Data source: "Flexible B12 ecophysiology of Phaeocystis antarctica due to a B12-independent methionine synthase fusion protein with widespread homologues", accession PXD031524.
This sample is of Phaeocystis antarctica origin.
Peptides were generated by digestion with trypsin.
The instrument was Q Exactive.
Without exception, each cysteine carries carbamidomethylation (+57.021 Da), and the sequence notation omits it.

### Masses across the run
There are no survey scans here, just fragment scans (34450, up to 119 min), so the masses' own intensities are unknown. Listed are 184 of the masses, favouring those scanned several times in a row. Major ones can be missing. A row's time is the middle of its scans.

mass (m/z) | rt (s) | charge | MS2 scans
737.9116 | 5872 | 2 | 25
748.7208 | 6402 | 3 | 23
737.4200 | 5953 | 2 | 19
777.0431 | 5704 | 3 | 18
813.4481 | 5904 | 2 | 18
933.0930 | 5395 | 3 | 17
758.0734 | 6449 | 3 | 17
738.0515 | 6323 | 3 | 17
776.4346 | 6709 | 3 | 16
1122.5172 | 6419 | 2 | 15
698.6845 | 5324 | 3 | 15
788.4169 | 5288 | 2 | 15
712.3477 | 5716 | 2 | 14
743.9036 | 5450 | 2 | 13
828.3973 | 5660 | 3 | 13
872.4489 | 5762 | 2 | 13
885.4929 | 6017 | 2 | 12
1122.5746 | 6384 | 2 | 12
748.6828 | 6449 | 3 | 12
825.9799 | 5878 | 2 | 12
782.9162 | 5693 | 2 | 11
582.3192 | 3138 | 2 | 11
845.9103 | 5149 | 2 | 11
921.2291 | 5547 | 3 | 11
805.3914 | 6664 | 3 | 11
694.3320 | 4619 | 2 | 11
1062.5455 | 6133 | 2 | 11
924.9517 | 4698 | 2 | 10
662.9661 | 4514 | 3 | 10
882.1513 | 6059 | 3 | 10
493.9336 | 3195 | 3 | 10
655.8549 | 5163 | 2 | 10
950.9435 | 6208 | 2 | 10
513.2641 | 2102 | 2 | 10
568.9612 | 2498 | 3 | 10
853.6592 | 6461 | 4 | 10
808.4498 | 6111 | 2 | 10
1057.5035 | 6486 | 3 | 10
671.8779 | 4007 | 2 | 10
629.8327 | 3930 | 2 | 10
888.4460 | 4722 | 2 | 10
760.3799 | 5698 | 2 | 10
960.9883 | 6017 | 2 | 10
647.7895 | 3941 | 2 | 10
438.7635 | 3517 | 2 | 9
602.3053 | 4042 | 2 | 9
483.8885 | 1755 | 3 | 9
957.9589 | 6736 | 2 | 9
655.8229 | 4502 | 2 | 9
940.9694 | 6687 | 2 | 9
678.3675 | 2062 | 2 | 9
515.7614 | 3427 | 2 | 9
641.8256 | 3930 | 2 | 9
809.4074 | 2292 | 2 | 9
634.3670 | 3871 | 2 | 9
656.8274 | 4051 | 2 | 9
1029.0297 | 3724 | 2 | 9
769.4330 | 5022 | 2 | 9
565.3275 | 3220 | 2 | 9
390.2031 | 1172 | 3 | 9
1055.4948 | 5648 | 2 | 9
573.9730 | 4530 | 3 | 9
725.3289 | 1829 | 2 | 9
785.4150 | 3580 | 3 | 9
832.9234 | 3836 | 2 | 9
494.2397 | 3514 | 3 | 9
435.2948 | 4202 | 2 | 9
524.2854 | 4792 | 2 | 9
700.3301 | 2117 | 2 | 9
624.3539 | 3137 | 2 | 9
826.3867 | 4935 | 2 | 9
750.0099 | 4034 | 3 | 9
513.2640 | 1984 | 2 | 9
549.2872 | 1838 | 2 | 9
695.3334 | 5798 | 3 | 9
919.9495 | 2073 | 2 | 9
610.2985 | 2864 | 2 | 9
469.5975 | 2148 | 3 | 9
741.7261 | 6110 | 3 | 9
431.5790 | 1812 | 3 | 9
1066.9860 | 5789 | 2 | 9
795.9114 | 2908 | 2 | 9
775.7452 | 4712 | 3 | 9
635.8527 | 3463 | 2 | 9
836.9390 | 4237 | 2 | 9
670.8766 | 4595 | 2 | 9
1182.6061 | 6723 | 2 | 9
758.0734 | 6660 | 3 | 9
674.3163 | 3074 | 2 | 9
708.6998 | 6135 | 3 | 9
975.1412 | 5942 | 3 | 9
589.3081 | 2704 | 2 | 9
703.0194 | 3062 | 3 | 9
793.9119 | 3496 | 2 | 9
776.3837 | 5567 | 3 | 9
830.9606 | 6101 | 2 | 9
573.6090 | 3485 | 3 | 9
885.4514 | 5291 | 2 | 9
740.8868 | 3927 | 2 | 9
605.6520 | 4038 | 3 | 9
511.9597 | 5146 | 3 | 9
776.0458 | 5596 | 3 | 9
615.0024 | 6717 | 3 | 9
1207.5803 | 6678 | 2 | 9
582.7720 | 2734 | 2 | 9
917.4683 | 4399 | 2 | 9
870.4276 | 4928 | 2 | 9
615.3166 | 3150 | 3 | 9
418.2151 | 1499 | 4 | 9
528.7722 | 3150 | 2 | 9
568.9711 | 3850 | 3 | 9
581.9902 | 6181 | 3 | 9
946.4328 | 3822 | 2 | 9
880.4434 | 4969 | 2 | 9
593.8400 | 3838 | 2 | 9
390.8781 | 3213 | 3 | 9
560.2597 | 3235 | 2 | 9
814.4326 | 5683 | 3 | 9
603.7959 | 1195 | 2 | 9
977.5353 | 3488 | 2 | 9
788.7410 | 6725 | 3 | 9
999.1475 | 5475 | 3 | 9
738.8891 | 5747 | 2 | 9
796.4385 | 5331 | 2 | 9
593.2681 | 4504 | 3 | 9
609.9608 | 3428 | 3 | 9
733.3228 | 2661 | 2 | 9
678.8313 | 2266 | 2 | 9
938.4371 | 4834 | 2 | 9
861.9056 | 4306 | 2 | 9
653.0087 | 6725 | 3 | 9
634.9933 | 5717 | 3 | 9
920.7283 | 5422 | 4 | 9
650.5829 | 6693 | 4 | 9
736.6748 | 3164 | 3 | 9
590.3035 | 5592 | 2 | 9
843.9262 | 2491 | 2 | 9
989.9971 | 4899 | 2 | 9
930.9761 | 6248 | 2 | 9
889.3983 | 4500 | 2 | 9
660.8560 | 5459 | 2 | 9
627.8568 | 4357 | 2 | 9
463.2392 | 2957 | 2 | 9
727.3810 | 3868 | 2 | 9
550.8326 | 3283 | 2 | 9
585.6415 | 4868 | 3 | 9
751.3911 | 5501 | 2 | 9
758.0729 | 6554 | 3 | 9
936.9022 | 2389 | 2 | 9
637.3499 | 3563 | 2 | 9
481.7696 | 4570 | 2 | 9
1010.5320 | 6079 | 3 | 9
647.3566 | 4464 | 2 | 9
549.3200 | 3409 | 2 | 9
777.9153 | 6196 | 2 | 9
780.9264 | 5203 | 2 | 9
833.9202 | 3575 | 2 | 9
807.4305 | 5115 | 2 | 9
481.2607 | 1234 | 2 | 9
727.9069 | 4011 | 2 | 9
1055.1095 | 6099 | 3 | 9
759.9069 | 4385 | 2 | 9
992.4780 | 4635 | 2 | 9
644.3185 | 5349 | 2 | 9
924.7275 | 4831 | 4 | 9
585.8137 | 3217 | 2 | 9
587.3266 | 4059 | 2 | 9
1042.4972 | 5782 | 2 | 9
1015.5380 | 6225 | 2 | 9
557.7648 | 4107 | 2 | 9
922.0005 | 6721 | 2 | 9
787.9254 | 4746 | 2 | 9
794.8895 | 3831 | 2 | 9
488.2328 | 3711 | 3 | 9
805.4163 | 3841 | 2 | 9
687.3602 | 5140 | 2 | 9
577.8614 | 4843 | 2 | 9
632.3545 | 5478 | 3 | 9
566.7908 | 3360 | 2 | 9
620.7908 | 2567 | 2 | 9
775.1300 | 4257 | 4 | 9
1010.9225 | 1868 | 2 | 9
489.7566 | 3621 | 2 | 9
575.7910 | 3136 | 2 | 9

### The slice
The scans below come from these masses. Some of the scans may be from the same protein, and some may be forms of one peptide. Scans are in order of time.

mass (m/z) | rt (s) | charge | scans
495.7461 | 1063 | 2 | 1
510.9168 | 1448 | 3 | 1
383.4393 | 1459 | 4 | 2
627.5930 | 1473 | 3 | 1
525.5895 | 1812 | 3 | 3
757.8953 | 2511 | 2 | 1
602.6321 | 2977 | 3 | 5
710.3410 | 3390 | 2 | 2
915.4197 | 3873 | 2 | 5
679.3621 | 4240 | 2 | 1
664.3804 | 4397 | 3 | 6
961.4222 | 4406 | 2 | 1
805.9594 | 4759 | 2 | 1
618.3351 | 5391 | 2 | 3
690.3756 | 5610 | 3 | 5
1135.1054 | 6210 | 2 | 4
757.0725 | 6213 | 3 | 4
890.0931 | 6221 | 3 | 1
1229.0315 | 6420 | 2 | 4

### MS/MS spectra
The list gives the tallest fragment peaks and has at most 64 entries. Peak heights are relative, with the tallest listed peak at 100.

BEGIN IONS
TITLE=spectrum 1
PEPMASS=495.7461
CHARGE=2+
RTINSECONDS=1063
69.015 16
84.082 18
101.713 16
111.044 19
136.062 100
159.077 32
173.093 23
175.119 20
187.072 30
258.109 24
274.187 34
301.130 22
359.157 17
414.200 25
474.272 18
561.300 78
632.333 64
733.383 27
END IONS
Peptide call: ADATASAEVR (very high)
From: eIF3a PCI domain-containing protein (PANT1444_LOCUS7177, A0A7S0EDE4)
What each peak is:
a2+: 159.077
AT internal: 173.093
y1+: 175.119
b2+: 187.072
b3+: 258.109
y2+: 274.187
b4+: 359.157
y4+: 474.272
y5+: 561.300
y6+: 632.333
y7+: 733.383

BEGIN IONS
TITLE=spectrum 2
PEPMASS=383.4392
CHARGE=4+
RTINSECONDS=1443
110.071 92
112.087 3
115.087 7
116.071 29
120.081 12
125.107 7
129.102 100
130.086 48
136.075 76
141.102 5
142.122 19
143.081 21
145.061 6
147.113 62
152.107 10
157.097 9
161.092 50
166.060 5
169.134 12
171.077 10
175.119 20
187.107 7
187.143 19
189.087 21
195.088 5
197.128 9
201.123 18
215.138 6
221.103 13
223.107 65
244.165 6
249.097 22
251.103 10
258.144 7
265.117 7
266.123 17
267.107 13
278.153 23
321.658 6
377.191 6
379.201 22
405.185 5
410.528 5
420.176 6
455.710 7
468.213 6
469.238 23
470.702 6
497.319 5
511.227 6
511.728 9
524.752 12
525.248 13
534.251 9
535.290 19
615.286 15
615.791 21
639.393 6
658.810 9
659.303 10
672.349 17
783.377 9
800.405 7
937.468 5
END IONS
Peptide call: LTSYEHQHGVTMK (very high)
From: Proteasome subunit beta (PANT1444_LOCUS17339, A0A7S0NAI0)
What each peak is:
imm(H): 110.071
y1-H2O+: 129.102
y1-NH3+: 130.086
imm(Y): 136.075
y1+: 147.113
GV internal: 157.097
TS-CO internal: 161.092
TS-H2O internal: 171.077
a2+: 187.143
TS internal: 189.087
HG internal: 195.088
b2-H2O+: 197.128
VT internal: 201.123
b2+: 215.138
SY-CO internal: 223.107
EH-H2O internal: 249.097
SY internal: 251.103
GVT internal: 258.144
HQ internal: 266.123
EH internal: 267.107
y2+: 278.153
y3+: 379.201
y10+++: 410.528
y8++: 469.238
y9-H2O++: 524.752
y9-NH3++: 525.248
y5+: 535.290
y10++: 615.286
y10++ 13C: 615.791
y11++: 658.810
y6+: 672.349
y7-NH3+: 783.377
y7+: 800.405
y8+: 937.468

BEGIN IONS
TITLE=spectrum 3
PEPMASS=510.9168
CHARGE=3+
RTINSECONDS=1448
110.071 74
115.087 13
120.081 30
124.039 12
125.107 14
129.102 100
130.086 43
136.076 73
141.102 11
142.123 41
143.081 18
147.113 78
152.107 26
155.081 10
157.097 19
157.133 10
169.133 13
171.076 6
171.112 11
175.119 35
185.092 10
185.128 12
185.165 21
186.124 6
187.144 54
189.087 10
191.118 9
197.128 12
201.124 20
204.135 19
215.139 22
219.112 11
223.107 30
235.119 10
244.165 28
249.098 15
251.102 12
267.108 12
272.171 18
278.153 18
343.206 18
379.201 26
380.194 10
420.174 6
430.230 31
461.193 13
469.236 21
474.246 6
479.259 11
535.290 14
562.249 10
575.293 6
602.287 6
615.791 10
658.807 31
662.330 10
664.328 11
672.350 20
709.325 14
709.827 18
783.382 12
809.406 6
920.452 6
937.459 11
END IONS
Same neutral mass as scan 2, in a different charge state and at about the same time. The peaks in common include that scan's y1+, y2+, y3+, y5+, y6+, y8+, y8++ and y11++.
Peptide call: LTSYEHQHGVTMK (very high)
From: Proteasome subunit beta (PANT1444_LOCUS17339, A0A7S0NAI0)
What each peak is:
imm(H): 110.071
y1-H2O+: 129.102
y1-NH3+: 130.086
imm(Y): 136.076
y1+: 147.113
GV internal: 157.097
TS-H2O internal: 171.076
a2+: 187.144
TS internal: 189.087
b2-H2O+: 197.128
VT internal: 201.124
b2+: 215.139
SY-CO internal: 223.107
EH-H2O internal: 249.098
SY internal: 251.102
EH internal: 267.108
y2+: 278.153
y3+: 379.201
y8++: 469.236
y5+: 535.290
y11++: 658.807
y6+: 672.350
y12++: 709.325
y12++ 13C: 709.827
y7-NH3+: 783.382
y8+: 937.459

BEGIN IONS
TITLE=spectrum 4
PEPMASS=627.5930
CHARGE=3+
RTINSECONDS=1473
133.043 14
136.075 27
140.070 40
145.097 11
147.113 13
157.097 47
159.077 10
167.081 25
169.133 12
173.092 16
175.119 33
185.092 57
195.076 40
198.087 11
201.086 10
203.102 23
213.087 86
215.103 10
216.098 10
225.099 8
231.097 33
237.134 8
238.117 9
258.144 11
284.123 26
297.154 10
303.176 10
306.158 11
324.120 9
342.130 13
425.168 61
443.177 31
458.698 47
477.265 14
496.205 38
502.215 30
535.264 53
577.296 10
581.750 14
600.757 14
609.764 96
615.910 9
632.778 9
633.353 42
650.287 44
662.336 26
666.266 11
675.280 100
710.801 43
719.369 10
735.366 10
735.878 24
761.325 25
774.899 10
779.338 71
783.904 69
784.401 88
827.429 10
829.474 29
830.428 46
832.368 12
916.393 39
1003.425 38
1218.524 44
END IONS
Peptide call: ETETAMGSASHEDMTQR (high)
From: Serine/threonine-protein phosphatase 4 regulatory subunit 3-like central domain-containing protein (PANT1444_LOCUS16749, A0A7S0HVM9)
What each peak is:
TA-CO internal: 145.097
SA internal: 159.077
TA internal: 173.092
y1+: 175.119
GSA-H2O internal: 198.087
a2+: 203.102
b2-H2O+: 213.087
GSA internal: 216.098
SH internal: 225.099
b2+: 231.097
y2+: 303.176
b3-H2O+: 342.130
b4-H2O+: 443.177
y7++: 458.698
y8++: 502.215
y4+: 535.264
y11-H2O++: 600.757
y11++: 609.764
y5+: 650.287
y12-H2O++: 666.266
y12++: 675.280
y13++: 710.801
y14++: 761.325
y6+: 779.338
y7+: 916.393
y8+: 1003.425
y11+: 1218.524

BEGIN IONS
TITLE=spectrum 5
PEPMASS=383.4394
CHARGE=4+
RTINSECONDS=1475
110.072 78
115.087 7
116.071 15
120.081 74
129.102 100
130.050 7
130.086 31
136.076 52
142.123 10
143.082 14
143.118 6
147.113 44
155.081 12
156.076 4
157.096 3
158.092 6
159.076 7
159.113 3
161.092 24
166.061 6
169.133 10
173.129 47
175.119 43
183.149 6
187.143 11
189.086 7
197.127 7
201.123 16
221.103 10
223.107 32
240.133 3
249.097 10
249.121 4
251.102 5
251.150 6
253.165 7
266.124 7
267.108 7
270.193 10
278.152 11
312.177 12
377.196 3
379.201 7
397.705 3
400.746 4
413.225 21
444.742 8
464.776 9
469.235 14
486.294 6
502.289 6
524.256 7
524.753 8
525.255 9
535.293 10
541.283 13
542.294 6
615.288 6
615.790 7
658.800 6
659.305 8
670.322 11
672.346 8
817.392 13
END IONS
The same neutral mass as scan 3, in a different charge state and at about the same time. Shared peaks include that scan's y1+, y2+, y3+, y5+, y6+, y8++ and y11++.
Peptide call: LTSYEHQHGVTMK (very high)
From: Proteasome subunit beta (PANT1444_LOCUS17339, A0A7S0NAI0)
What each peak is:
imm(H): 110.072
y1-H2O+: 129.102
y1-NH3+: 130.086
imm(Y): 136.076
y1+: 147.113
a2+: 187.143
b2-H2O+: 197.127
y2+: 278.152
y3+: 379.201
y8++: 469.235
y9-H2O++: 524.753
y9-H2O++ 13C: 525.255
y5+: 535.293
y10++: 615.288
y10++ 13C: 615.790
y11++: 658.800
y11++ 13C: 659.305
y6+: 672.346
Likely interfering peptide: KSLFEQTHR (3+), giving y1+ 175.119, y2+ 312.177, y3+ 413.225, y4+ 541.283, y5+ 670.322, y6+ 817.392

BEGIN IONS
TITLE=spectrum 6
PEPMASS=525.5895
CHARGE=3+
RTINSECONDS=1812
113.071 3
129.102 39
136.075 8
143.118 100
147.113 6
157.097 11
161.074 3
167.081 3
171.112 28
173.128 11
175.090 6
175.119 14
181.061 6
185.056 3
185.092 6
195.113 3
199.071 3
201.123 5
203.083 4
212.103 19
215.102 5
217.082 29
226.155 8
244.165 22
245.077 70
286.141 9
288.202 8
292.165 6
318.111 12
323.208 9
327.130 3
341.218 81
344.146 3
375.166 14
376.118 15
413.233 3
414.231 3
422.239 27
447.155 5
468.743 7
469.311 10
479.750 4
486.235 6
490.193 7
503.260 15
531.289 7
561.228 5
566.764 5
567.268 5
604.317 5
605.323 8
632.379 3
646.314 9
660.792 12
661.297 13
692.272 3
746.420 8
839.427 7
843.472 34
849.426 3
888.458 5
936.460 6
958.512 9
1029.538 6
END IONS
Peptide call: AVDEMADPNYKPPK (very high)
From: Cyclic nucleotide-binding domain-containing protein (PANT1444_LOCUS20189, A0A7S0I3P2)
What each peak is:
y1-H2O+: 129.102
imm(Y): 136.075
a2+: 143.118
y1+: 147.113
b2+: 171.112
MA-CO internal: 175.090
PP internal: 195.113
MA internal: 203.083
PN internal: 212.103
VD internal: 215.102
DE-CO internal: 217.082
y2-H2O+: 226.155
y2+: 244.165
DE internal: 245.077
b3+: 286.141
YK internal: 292.165
MAD internal: 318.111
y3-H2O+: 323.208
DPN internal: 327.130
y3+: 341.218
VDE internal: 344.146
PNY internal: 375.166
DEM internal: 376.118
y7++: 422.239
DEMA internal: 447.155
y4+: 469.311
y8++: 479.750
DPNY internal: 490.193
PNYK internal: 503.260
y5+: 632.379
y6+: 746.420
y7+: 843.472
y8+: 958.512
y9+: 1029.538

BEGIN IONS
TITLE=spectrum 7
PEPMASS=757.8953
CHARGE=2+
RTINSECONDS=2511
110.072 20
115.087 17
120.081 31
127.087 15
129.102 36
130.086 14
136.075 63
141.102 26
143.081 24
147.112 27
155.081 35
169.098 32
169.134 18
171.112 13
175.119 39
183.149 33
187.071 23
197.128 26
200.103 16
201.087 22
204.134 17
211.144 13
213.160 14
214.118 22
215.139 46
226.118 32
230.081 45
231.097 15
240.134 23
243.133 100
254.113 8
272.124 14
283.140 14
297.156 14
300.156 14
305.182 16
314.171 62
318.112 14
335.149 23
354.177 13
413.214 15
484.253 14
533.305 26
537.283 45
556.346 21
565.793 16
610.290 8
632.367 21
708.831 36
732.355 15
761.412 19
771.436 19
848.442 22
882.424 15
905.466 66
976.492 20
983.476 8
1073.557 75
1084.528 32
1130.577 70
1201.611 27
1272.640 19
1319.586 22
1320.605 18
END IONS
Peptide call: LEAAGPAGSEVSLASR (very high)
From: Peptidase S9 prolyl oligopeptidase catalytic domain-containing protein (PANT1444_LOCUS16747, A0A7S0HU05)
What each peak is:
y1+: 175.119
AAG internal: 200.103
a2+: 215.139
AGP internal: 226.118
b2+: 243.133
EAA-H2O internal: 254.113
EAA internal: 272.124
GPAG internal: 283.140
AAGP internal: 297.156
b3+: 314.171
y5+: 533.305
y11++: 537.283
y12++: 565.793
y6+: 632.367
y7+: 761.412
y8+: 848.442
y9+: 905.466
y10+: 976.492
y11+: 1073.557
y12+: 1130.577
y13+: 1201.611
y14+: 1272.640

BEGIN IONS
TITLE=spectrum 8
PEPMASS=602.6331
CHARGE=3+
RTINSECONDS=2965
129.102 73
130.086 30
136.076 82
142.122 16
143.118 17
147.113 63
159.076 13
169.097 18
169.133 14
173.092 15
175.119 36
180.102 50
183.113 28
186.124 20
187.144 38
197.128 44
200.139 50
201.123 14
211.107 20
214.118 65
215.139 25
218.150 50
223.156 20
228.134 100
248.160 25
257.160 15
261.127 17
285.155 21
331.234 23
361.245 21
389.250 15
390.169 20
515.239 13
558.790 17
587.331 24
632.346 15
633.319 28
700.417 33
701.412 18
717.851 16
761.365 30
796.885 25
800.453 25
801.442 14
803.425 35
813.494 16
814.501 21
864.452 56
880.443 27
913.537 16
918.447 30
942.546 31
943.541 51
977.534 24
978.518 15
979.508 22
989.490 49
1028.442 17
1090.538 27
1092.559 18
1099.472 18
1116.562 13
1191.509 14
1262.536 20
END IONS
Peptide call: GGVASGFNHVE[+14.0157]EGAYVAK (very low); else GGVASGFNHVEE[+14.0157]GAYVAK (very low)
From: Gelsolin-like domain-containing protein (PANT1444_LOCUS3484, A0A7S0HCW5), if the peptide is right
What each peak is (first sequence):
y1-H2O+: 129.102
y1-NH3+: 130.086
imm(Y): 136.076
y1+: 147.113
a3+: 186.124
y2-H2O+: 200.139
y2-NH3+: 201.123
b3+: 214.118
y2+: 218.150
GVA internal: 228.134
a4+: 257.160
b4+: 285.155
y10++: 558.790
y13++: 717.851
y14++: 761.365
y15++: 796.885
y8+: 880.443
y9+: 979.508
y10+: 1116.562

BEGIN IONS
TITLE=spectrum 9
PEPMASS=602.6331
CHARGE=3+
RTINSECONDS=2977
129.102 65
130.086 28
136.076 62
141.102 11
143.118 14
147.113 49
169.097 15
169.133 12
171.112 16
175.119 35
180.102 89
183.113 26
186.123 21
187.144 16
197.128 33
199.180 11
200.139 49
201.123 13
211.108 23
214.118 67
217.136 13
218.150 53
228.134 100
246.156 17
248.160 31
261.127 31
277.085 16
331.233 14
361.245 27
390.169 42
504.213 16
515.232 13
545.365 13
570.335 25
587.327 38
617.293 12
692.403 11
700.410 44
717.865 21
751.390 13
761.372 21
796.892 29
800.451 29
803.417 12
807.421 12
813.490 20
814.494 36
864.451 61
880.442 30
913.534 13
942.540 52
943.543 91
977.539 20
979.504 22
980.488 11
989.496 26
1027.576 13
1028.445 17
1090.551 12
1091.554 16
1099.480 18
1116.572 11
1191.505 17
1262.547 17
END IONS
Peptide call: GGVASGFNHVEE[+14.0157]GAYVAK (moderate); else GGVASGFNHVE[+14.0157]EGAYVAK (very low)
From: Gelsolin-like domain-containing protein (PANT1444_LOCUS3484, A0A7S0HCW5), if the peptide is right
What each peak is (first sequence):
y1-H2O+: 129.102
y1-NH3+: 130.086
imm(Y): 136.076
y1+: 147.113
a3+: 186.123
y2-H2O+: 200.139
y2-NH3+: 201.123
b3+: 214.118
y2+: 218.150
GVA internal: 228.134
y13++: 717.865
y7+: 751.390
y14++: 761.372
y15++: 796.892
y8+: 880.442
y9+: 979.504
y10+: 1116.572

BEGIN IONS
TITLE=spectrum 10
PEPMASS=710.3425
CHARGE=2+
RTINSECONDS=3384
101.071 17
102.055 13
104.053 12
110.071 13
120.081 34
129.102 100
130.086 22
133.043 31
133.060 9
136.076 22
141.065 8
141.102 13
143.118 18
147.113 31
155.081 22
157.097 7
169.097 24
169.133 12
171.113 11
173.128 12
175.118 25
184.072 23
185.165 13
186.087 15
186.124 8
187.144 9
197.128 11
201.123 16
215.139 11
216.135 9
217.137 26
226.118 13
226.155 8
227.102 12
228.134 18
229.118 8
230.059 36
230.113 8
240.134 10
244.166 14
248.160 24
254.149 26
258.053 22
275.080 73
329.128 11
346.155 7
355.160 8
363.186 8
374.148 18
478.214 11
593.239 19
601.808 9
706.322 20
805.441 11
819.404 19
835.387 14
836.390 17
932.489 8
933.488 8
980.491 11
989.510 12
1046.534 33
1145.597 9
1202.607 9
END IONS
Peptide call: CNVGGILLDDDTK (very high)
From: Peptidase S9 prolyl oligopeptidase catalytic domain-containing protein (PANT1444_LOCUS16747, A0A7S0HU05)
What each peak is:
y1-H2O+: 129.102
y1-NH3+: 130.086
a1+: 133.043
y1+: 147.113
GGI internal: 228.134
y2+: 248.160
b2-NH3+: 258.053
b2+: 275.080
a3+: 346.155
y3+: 363.186
b3+: 374.148
y4+: 478.214
y5+: 593.239
y6+: 706.322
y7+: 819.404
y8+: 932.489
y8+ 13C: 933.488
y9+: 989.510
y10+: 1046.534
y11+: 1145.597

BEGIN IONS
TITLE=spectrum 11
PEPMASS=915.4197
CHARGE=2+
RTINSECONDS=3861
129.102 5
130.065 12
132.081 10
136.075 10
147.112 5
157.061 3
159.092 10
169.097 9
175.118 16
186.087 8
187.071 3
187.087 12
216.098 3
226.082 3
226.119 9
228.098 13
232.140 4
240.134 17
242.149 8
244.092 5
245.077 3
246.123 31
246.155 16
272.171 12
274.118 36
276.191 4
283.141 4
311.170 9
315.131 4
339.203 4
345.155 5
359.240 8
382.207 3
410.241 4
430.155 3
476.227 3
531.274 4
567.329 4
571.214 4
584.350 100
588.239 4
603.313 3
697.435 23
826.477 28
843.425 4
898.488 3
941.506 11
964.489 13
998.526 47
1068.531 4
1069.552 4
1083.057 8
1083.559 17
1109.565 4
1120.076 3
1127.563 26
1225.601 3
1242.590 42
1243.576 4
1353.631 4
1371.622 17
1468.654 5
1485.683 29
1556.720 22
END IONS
Peptide call: SWANEDEGDELPQLAR (very high)
From: eIF3a PCI domain-containing protein (PANT1444_LOCUS7177, A0A7S0EDE4)
What each peak is:
imm(W): 159.092
y1+: 175.118
AN internal: 186.087
EG internal: 187.071
NE-CO internal: 216.098
NE-H2O internal: 226.082
PQ internal: 226.119
QL internal: 242.149
NE internal: 244.092
ED internal: 245.077
a2+: 246.123
y2+: 246.155
b2+: 274.118
ANE internal: 315.131
LPQ internal: 339.203
b3+: 345.155
y3+: 359.240
PQLA internal: 410.241
ANED internal: 430.155
y5-NH3+: 567.329
b5-NH3+: 571.214
y5+: 584.350
b5+: 588.239
y6+: 697.435
y7+: 826.477
y8+: 941.506
y9+: 998.526
y10-H2O+: 1109.565
y10+: 1127.563
y11+: 1242.590
y12-H2O+: 1353.631
y12+: 1371.622
y13-NH3+: 1468.654
y13+: 1485.683
y14+: 1556.720

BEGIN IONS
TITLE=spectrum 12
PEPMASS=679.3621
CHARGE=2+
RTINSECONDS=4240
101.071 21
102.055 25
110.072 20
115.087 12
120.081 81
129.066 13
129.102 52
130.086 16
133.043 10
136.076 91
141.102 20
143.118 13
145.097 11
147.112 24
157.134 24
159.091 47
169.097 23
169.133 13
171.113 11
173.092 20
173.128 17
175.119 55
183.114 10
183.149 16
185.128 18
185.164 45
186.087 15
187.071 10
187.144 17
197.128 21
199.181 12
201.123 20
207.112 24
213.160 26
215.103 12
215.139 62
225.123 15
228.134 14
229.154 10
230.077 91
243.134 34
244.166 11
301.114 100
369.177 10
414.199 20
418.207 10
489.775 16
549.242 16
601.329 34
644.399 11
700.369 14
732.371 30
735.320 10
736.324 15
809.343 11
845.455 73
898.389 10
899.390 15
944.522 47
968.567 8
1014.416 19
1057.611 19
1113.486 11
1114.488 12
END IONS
Peptide call: DNALVIMPESIR (very high)
From: UBP-type domain-containing protein (PANT1444_LOCUS8074, A0A7S0EFK3)
What each peak is:
imm(E): 102.055
y1+: 175.119
b2+: 230.077
b3+: 301.114
b4+: 414.199
y5+: 601.329
y6+: 732.371
y7+: 845.455
y8+: 944.522
y9+: 1057.611

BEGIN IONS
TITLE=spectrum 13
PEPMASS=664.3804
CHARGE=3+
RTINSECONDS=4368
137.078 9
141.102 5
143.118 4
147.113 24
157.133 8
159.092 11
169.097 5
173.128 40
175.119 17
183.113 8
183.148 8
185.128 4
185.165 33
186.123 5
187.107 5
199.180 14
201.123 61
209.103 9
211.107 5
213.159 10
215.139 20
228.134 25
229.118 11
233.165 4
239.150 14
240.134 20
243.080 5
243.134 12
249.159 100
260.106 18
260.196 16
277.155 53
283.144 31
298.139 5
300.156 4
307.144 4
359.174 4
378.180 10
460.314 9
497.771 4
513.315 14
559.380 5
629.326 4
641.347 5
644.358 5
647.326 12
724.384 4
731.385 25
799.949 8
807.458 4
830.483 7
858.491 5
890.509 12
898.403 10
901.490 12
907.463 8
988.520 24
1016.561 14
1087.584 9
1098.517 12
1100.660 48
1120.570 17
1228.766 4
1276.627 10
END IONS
Peptide call: YLVQMQKPLTTEVTVLK (very high)
From: Gelsolin-like domain-containing protein (PANT1444_LOCUS3484, A0A7S0HCW5)
What each peak is:
y1+: 147.113
a2+: 249.159
y2+: 260.196
b2+: 277.155
VQM internal: 359.174
y4+: 460.314
y5+: 559.380
PLTTEV internal: 641.347
y14-NH3++: 799.949
y8+: 890.509
b8+: 988.520
y10+: 1100.660
y11+: 1228.766

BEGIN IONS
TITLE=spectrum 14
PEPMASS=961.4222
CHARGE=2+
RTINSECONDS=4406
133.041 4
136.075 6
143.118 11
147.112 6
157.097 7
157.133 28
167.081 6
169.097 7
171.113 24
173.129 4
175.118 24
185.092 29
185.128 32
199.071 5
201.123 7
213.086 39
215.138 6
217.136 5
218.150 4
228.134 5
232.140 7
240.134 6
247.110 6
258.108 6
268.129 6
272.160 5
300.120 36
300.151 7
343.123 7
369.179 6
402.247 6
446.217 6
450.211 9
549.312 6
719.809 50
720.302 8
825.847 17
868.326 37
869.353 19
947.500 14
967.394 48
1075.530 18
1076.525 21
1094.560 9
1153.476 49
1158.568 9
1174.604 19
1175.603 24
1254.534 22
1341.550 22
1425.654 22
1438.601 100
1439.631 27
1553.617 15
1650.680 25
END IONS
Peptide call: AISPDPSTWVCEESGMR (very high)
From: UBP-type domain-containing protein (PANT1444_LOCUS8074, A0A7S0EFK3)
What each peak is:
imm(C(cam)): 133.041
SP-CO internal: 157.097
a2+: 157.133
SP-H2O internal: 167.081
IS-CO internal: 173.129
y1+: 175.118
SP internal: 185.092
b2+: 185.128
IS internal: 201.123
PD internal: 213.086
b3+: 272.160
SPD internal: 300.120
y4+: 450.211
y12++: 719.809
y14++: 825.847
y7+: 868.326
y15++: 869.353
y8+: 967.394
y9+: 1153.476
y10+: 1254.534
y11+: 1341.550
y12+: 1438.601
y13+: 1553.617
y14+: 1650.680

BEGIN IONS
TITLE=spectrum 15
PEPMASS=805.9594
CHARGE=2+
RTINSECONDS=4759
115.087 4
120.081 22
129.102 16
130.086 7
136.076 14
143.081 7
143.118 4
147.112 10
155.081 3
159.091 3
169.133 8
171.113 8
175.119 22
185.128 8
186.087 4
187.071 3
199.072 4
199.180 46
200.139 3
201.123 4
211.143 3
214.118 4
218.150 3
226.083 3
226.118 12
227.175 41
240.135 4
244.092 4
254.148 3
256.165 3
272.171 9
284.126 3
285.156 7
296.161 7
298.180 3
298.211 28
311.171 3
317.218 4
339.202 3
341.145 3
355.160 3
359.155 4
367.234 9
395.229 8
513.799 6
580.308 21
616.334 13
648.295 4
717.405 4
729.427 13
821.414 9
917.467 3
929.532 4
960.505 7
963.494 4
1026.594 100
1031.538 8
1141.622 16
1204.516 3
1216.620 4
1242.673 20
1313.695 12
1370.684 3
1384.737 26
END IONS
Peptide call: IIAATDPSLLAQIER (very high)
From: Coatomer subunit gamma (PANT1444_LOCUS10845, A0A7S0ENX7)
What each peak is:
AA-CO internal: 115.087
AA internal: 143.081
y1+: 175.119
IA internal: 185.128
a2+: 199.180
SL internal: 201.123
b2+: 227.175
IAA internal: 256.165
b3+: 298.211
AATD internal: 359.155
y9++: 513.799
y5+: 616.334
y6+: 729.427
y8+: 929.532
y9+: 1026.594
y10+: 1141.622
y11+: 1242.673
y12+: 1313.695
y13+: 1384.737

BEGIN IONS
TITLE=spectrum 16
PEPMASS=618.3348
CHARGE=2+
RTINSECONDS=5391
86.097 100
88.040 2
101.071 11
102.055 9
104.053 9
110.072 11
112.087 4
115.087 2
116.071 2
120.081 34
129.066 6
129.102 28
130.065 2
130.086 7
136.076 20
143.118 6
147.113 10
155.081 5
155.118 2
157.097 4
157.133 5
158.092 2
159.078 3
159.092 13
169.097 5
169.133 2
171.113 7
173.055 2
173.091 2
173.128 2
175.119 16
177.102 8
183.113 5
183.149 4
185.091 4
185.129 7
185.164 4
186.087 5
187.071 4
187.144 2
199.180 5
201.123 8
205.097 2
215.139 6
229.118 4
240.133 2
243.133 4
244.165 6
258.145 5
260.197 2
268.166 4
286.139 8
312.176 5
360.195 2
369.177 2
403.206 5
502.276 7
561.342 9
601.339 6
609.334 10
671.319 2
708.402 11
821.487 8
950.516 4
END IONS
Peptide call: DGLELVGYLTR (very high)
From: Peptidase S9 prolyl oligopeptidase catalytic domain-containing protein (PANT1444_LOCUS16747, A0A7S0HU05)
What each peak is:
imm(L/I): 86.097
a1+: 88.040
imm(E): 102.055
imm(R-NH3): 112.087
imm(Y): 136.076
y1-NH3+: 158.092
b2+: 173.055
y1+: 175.119
a3+: 258.145
b3+: 286.139
y5+: 609.334
y6+: 708.402
y7+: 821.487

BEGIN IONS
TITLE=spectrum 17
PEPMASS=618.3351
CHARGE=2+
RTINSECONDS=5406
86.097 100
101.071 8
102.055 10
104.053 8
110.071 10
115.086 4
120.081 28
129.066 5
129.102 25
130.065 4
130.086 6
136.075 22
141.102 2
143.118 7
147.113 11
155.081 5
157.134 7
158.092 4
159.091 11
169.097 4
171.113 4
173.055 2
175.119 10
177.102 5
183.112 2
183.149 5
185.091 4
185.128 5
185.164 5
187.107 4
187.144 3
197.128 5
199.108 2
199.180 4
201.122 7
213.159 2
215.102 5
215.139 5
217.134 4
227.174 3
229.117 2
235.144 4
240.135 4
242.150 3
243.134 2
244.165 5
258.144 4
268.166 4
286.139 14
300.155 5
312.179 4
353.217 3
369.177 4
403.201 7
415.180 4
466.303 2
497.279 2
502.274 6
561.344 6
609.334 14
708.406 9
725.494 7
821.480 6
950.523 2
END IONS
Same precursor as scan 16 and at about the same time. The peaks in common include that scan's b2+, b3+, y1+, y5+, y6+ and y7+.
Peptide call: DGLELVGYLTR (very high)
From: Peptidase S9 prolyl oligopeptidase catalytic domain-containing protein (PANT1444_LOCUS16747, A0A7S0HU05)
What each peak is:
imm(L/I): 86.097
imm(E): 102.055
imm(Y): 136.075
y1-NH3+: 158.092
b2+: 173.055
y1+: 175.119
a3+: 258.144
b3+: 286.139
GLE internal: 300.155
b4+: 415.180
y5+: 609.334
y6+: 708.406
y7+: 821.480
y8+: 950.523

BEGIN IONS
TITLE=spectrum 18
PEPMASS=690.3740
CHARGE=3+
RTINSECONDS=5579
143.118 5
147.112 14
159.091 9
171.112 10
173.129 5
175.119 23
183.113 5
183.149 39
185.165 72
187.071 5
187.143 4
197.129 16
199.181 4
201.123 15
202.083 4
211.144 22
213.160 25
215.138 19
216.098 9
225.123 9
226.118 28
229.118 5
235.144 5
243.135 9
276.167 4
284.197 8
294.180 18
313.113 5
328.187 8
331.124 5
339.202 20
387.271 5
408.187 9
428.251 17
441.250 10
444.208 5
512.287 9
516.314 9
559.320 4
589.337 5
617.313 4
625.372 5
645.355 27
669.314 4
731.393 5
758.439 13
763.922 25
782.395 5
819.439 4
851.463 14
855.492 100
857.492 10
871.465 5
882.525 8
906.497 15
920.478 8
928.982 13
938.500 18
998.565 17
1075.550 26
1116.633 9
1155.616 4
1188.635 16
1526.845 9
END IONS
Peptide call: LVDSQPQLLHSPELAFFK (very high)
From: Hsp70-interacting protein N-terminal domain-containing protein (PANT1444_LOCUS15880, A0A7S0F189)
What each peak is:
y1+: 147.112
a2+: 185.165
b2+: 213.160
y2+: 294.180
DSQ-H2O internal: 313.113
b3+: 328.187
DSQ internal: 331.124
PQL internal: 339.202
y3+: 441.250
y4+: 512.287
y5+: 625.372
y13++: 763.922
y14-NH3++: 819.439
y7+: 851.463
y15++: 871.465
y16++: 928.982
y8+: 938.500
y9+: 1075.550
y10+: 1188.635
y13+: 1526.845

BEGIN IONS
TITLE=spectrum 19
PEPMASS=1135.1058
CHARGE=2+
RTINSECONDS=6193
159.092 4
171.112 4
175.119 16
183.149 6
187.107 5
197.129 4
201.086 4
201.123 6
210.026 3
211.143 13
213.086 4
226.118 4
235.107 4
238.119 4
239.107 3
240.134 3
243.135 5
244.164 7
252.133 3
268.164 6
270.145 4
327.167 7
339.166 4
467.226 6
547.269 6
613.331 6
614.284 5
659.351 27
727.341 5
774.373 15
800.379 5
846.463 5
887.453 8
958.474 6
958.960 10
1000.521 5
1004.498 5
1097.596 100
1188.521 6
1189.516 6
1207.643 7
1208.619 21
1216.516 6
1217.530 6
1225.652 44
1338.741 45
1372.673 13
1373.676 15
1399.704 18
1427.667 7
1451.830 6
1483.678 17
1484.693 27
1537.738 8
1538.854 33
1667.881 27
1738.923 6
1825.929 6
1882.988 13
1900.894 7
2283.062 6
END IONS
Peptide call: VSVTGSAESLIQPLLDNQLER (very high)
From: Proteasome subunit beta (PANT1444_LOCUS17339, A0A7S0NAI0)
What each peak is:
y1+: 175.119
PL-CO internal: 183.149
b2+: 187.107
AE internal: 201.086
VT internal: 201.123
PL internal: 211.143
QP internal: 226.118
LE internal: 243.135
b3-H2O+: 268.164
y10++: 613.331
y5+: 659.351
y6+: 774.373
b9-H2O+: 800.379
y7+: 887.453
y9+: 1097.596
y10-H2O+: 1207.643
y10-NH3+: 1208.619
y10+: 1225.652
y11+: 1338.741
y12+: 1451.830
y13+: 1538.854
y14+: 1667.881
y15+: 1738.923
y17+: 1882.988

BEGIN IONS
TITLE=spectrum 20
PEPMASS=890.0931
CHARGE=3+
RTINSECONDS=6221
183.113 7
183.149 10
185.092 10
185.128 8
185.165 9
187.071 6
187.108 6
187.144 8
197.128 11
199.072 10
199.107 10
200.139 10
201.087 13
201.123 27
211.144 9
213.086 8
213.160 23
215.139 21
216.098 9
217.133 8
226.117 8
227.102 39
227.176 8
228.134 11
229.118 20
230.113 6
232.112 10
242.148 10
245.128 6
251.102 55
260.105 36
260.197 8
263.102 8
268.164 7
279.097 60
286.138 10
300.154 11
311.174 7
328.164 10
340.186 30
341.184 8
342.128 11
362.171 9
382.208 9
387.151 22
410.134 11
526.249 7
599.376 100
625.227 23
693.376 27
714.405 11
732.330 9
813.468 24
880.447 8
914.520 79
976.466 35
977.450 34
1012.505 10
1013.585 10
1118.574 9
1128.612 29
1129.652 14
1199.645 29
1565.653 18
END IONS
Peptide call: DYMQSPSDSPFTLADVTVDPELIK (very high)
From: Coatomer subunit gamma (PANT1444_LOCUS10845, A0A7S0ENX7)
What each peak is:
y3++: 187.144
a2+: 251.102
y2+: 260.197
b2+: 279.097
ADV internal: 286.138
LAD internal: 300.154
PEL internal: 340.186
DPE internal: 342.128
SPSD internal: 387.151
b3+: 410.134
y5+: 599.376
b5+: 625.227
y6+: 714.405
y7+: 813.468
y8+: 914.520
y9+: 1013.585
y10+: 1128.612
y11+: 1199.645

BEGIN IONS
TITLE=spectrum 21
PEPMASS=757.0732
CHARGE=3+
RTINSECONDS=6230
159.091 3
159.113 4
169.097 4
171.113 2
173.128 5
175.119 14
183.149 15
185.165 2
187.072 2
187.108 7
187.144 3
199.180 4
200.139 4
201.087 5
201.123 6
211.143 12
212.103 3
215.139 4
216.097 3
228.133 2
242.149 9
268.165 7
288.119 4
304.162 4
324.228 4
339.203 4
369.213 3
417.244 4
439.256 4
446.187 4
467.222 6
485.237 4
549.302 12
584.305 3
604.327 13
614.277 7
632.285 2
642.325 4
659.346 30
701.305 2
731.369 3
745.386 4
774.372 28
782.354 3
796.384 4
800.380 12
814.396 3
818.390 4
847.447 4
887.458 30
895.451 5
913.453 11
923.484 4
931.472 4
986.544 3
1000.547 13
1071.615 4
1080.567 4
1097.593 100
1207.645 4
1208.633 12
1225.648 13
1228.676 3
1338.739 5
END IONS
The same neutral mass as scan 19, in a different charge state. Shared peaks include that scan's b2+, y1+, y5+, y6+, y7+, y9+, y10+ and y11+.
Peptide call: VSVTGSAESLIQPLLDNQLER (very high)
From: Proteasome subunit beta (PANT1444_LOCUS17339, A0A7S0NAI0)
What each peak is:
a2+: 159.113
b2-H2O+: 169.097
VT-CO internal: 173.128
y1+: 175.119
PL-CO internal: 183.149
b2+: 187.108
AE internal: 201.087
VT internal: 201.123
PL internal: 211.143
GSA internal: 216.097
IQ internal: 242.149
b3-H2O+: 268.165
SAE internal: 288.119
y2+: 304.162
PLL internal: 324.228
IQP internal: 339.203
b4-H2O+: 369.213
y3+: 417.244
PLLD internal: 439.256
NQLE internal: 485.237
y9++: 549.302
b7-H2O+: 584.305
y10-H2O++: 604.327
y5-NH3+: 642.325
y5+: 659.346
y6+: 774.372
b9-H2O+: 800.380
b9+: 818.390
y7+: 887.458
b10-H2O+: 913.453
b10+: 931.472
y8+: 1000.547
y9-NH3+: 1080.567
y9+: 1097.593
y10-H2O+: 1207.645
y10-NH3+: 1208.633
y10+: 1225.648
y11+: 1338.739

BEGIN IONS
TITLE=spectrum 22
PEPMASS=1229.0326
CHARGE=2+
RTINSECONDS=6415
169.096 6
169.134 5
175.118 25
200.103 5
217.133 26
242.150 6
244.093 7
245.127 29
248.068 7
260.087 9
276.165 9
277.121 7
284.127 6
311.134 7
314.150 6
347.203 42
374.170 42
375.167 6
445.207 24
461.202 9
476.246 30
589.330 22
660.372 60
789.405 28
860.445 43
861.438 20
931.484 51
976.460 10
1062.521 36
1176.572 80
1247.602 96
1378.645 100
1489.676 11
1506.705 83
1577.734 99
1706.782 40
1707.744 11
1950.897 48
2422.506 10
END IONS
Peptide call: GDSCSPFEAQMANMAAEALEATR (very high)
From: Gelsolin-like domain-containing protein (PANT1444_LOCUS3484, A0A7S0HCW5)
What each peak is:
y1+: 175.118
AQ internal: 200.103
PF-CO internal: 217.133
PF internal: 245.127
SC internal: 248.068
b3+: 260.087
y2+: 276.165
y3+: 347.203
PFE internal: 374.170
PFEA internal: 445.207
SPFE internal: 461.202
y4+: 476.246
y5+: 589.330
y6+: 660.372
y7+: 789.405
y8+: 860.445
y9+: 931.484
y10+: 1062.521
y11+: 1176.572
y12+: 1247.602
y13+: 1378.645
y14-NH3+: 1489.676
y14+: 1506.705
y15+: 1577.734
y16+: 1706.782
y18+: 1950.897

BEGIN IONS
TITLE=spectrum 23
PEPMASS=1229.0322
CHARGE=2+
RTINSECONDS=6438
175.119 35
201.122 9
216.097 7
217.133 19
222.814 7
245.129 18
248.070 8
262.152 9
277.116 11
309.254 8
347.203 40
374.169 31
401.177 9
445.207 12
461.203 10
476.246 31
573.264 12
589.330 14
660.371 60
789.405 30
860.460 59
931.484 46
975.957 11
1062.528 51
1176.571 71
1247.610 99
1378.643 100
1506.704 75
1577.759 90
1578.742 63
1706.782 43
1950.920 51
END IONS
The same precursor as scan 22 and at about the same time. The peaks in common include scan 22's y10+, y11+, y12+, y13+, y14+, y15+, y16+ and y18+.
Peptide call: GDSCSPFEAQMANMAAEALEATR (very high)
From: Gelsolin-like domain-containing protein (PANT1444_LOCUS3484, A0A7S0HCW5)
What each peak is:
y1+: 175.119
PF-CO internal: 217.133
PF internal: 245.129
SC internal: 248.070
FE internal: 277.116
y3+: 347.203
PFE internal: 374.169
PFEA internal: 445.207
SPFE internal: 461.203
y4+: 476.246
PFEAQ internal: 573.264
y5+: 589.330
y6+: 660.371
y7+: 789.405
y8+: 860.460
y9+: 931.484
y18++: 975.957
y10+: 1062.528
y11+: 1176.571
y12+: 1247.610
y13+: 1378.643
y14+: 1506.704
y15+: 1577.759
y16+: 1706.782
y18+: 1950.920

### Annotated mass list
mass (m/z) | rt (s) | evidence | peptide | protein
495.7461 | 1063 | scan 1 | ADATASAEVR | eIF3a PCI domain-containing protein (A0A7S0EDE4)
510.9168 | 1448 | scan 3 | LTSYEHQHGVTMK | Proteasome subunit beta (A0A7S0NAI0)
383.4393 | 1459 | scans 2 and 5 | LTSYEHQHGVTMK | Proteasome subunit beta (A0A7S0NAI0)
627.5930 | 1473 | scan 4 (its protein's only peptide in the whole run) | ETETAMGSASHEDMTQR | Serine/threonine-protein phosphatase 4 regulatory subunit 3-like central domain-containing protein (A0A7S0HVM9) (rests on one peptide)
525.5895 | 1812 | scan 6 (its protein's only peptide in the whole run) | AVDEMADPNYKPPK | Cyclic nucleotide-binding domain-containing protein (A0A7S0I3P2) (rests on one peptide)
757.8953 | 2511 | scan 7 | LEAAGPAGSEVSLASR | Peptidase S9 prolyl oligopeptidase catalytic domain-containing protein (A0A7S0HU05)
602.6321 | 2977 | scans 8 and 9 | GGVASGFNHVEE[+14.0157]GAYVAK (uncertain) | Gelsolin-like domain-containing protein (A0A7S0HCW5), if the peptide is right
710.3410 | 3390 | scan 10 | CNVGGILLDDDTK | Peptidase S9 prolyl oligopeptidase catalytic domain-containing protein (A0A7S0HU05)
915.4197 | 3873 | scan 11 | SWANEDEGDELPQLAR | eIF3a PCI domain-containing protein (A0A7S0EDE4)
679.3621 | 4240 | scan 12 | DNALVIMPESIR | UBP-type domain-containing protein (A0A7S0EFK3)
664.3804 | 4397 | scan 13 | YLVQMQKPLTTEVTVLK | Gelsolin-like domain-containing protein (A0A7S0HCW5)
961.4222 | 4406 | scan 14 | AISPDPSTWVCEESGMR | UBP-type domain-containing protein (A0A7S0EFK3)
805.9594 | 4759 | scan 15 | IIAATDPSLLAQIER | Coatomer subunit gamma (A0A7S0ENX7)
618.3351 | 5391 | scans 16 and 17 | DGLELVGYLTR | Peptidase S9 prolyl oligopeptidase catalytic domain-containing protein (A0A7S0HU05)
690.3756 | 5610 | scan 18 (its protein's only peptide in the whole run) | LVDSQPQLLHSPELAFFK | Hsp70-interacting protein N-terminal domain-containing protein (A0A7S0F189) (rests on one peptide)
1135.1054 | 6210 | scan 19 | VSVTGSAESLIQPLLDNQLER | Proteasome subunit beta (A0A7S0NAI0)
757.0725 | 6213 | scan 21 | VSVTGSAESLIQPLLDNQLER | Proteasome subunit beta (A0A7S0NAI0)
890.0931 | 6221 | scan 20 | DYMQSPSDSPFTLADVTVDPELIK | Coatomer subunit gamma (A0A7S0ENX7)
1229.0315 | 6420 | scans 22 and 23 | GDSCSPFEAQMANMAAEALEATR | Gelsolin-like domain-containing protein (A0A7S0HCW5)

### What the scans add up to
- Scans 1 and 11: 2 peptides of eIF3a PCI domain-containing protein (PANT1444_LOCUS7177, A0A7S0EDE4). These scans cover residues 511-520 and 889-904 of its 956 residues.
- Scans 2, 3, 5, 19 and 21: 2 peptides of Proteasome subunit beta (PANT1444_LOCUS17339, A0A7S0NAI0). These scans cover residues 107-119 and 170-190 of its 253 residues.
- Scans 7, 10, 16 and 17: 3 peptides of Peptidase S9 prolyl oligopeptidase catalytic domain-containing protein (PANT1444_LOCUS16747, A0A7S0HU05). These scans cover residues 206-218, 246-261 and 318-328 of its 433 residues.
- Scans 12 and 14: 2 peptides of UBP-type domain-containing protein (PANT1444_LOCUS8074, A0A7S0EFK3). These scans cover residues 118-129 and 186-202 of its 222 residues.
- Scans 13, 22 and 23: 2 peptides of Gelsolin-like domain-containing protein (PANT1444_LOCUS3484, A0A7S0HCW5). These scans cover residues 220-242 and 349-365 of its 381 residues. Scans 8 and 9 may belong here too.
- Scans 15 and 20: 2 peptides of Coatomer subunit gamma (PANT1444_LOCUS10845, A0A7S0ENX7). These scans cover residues 156-170 and 600-623 of its 921 residues.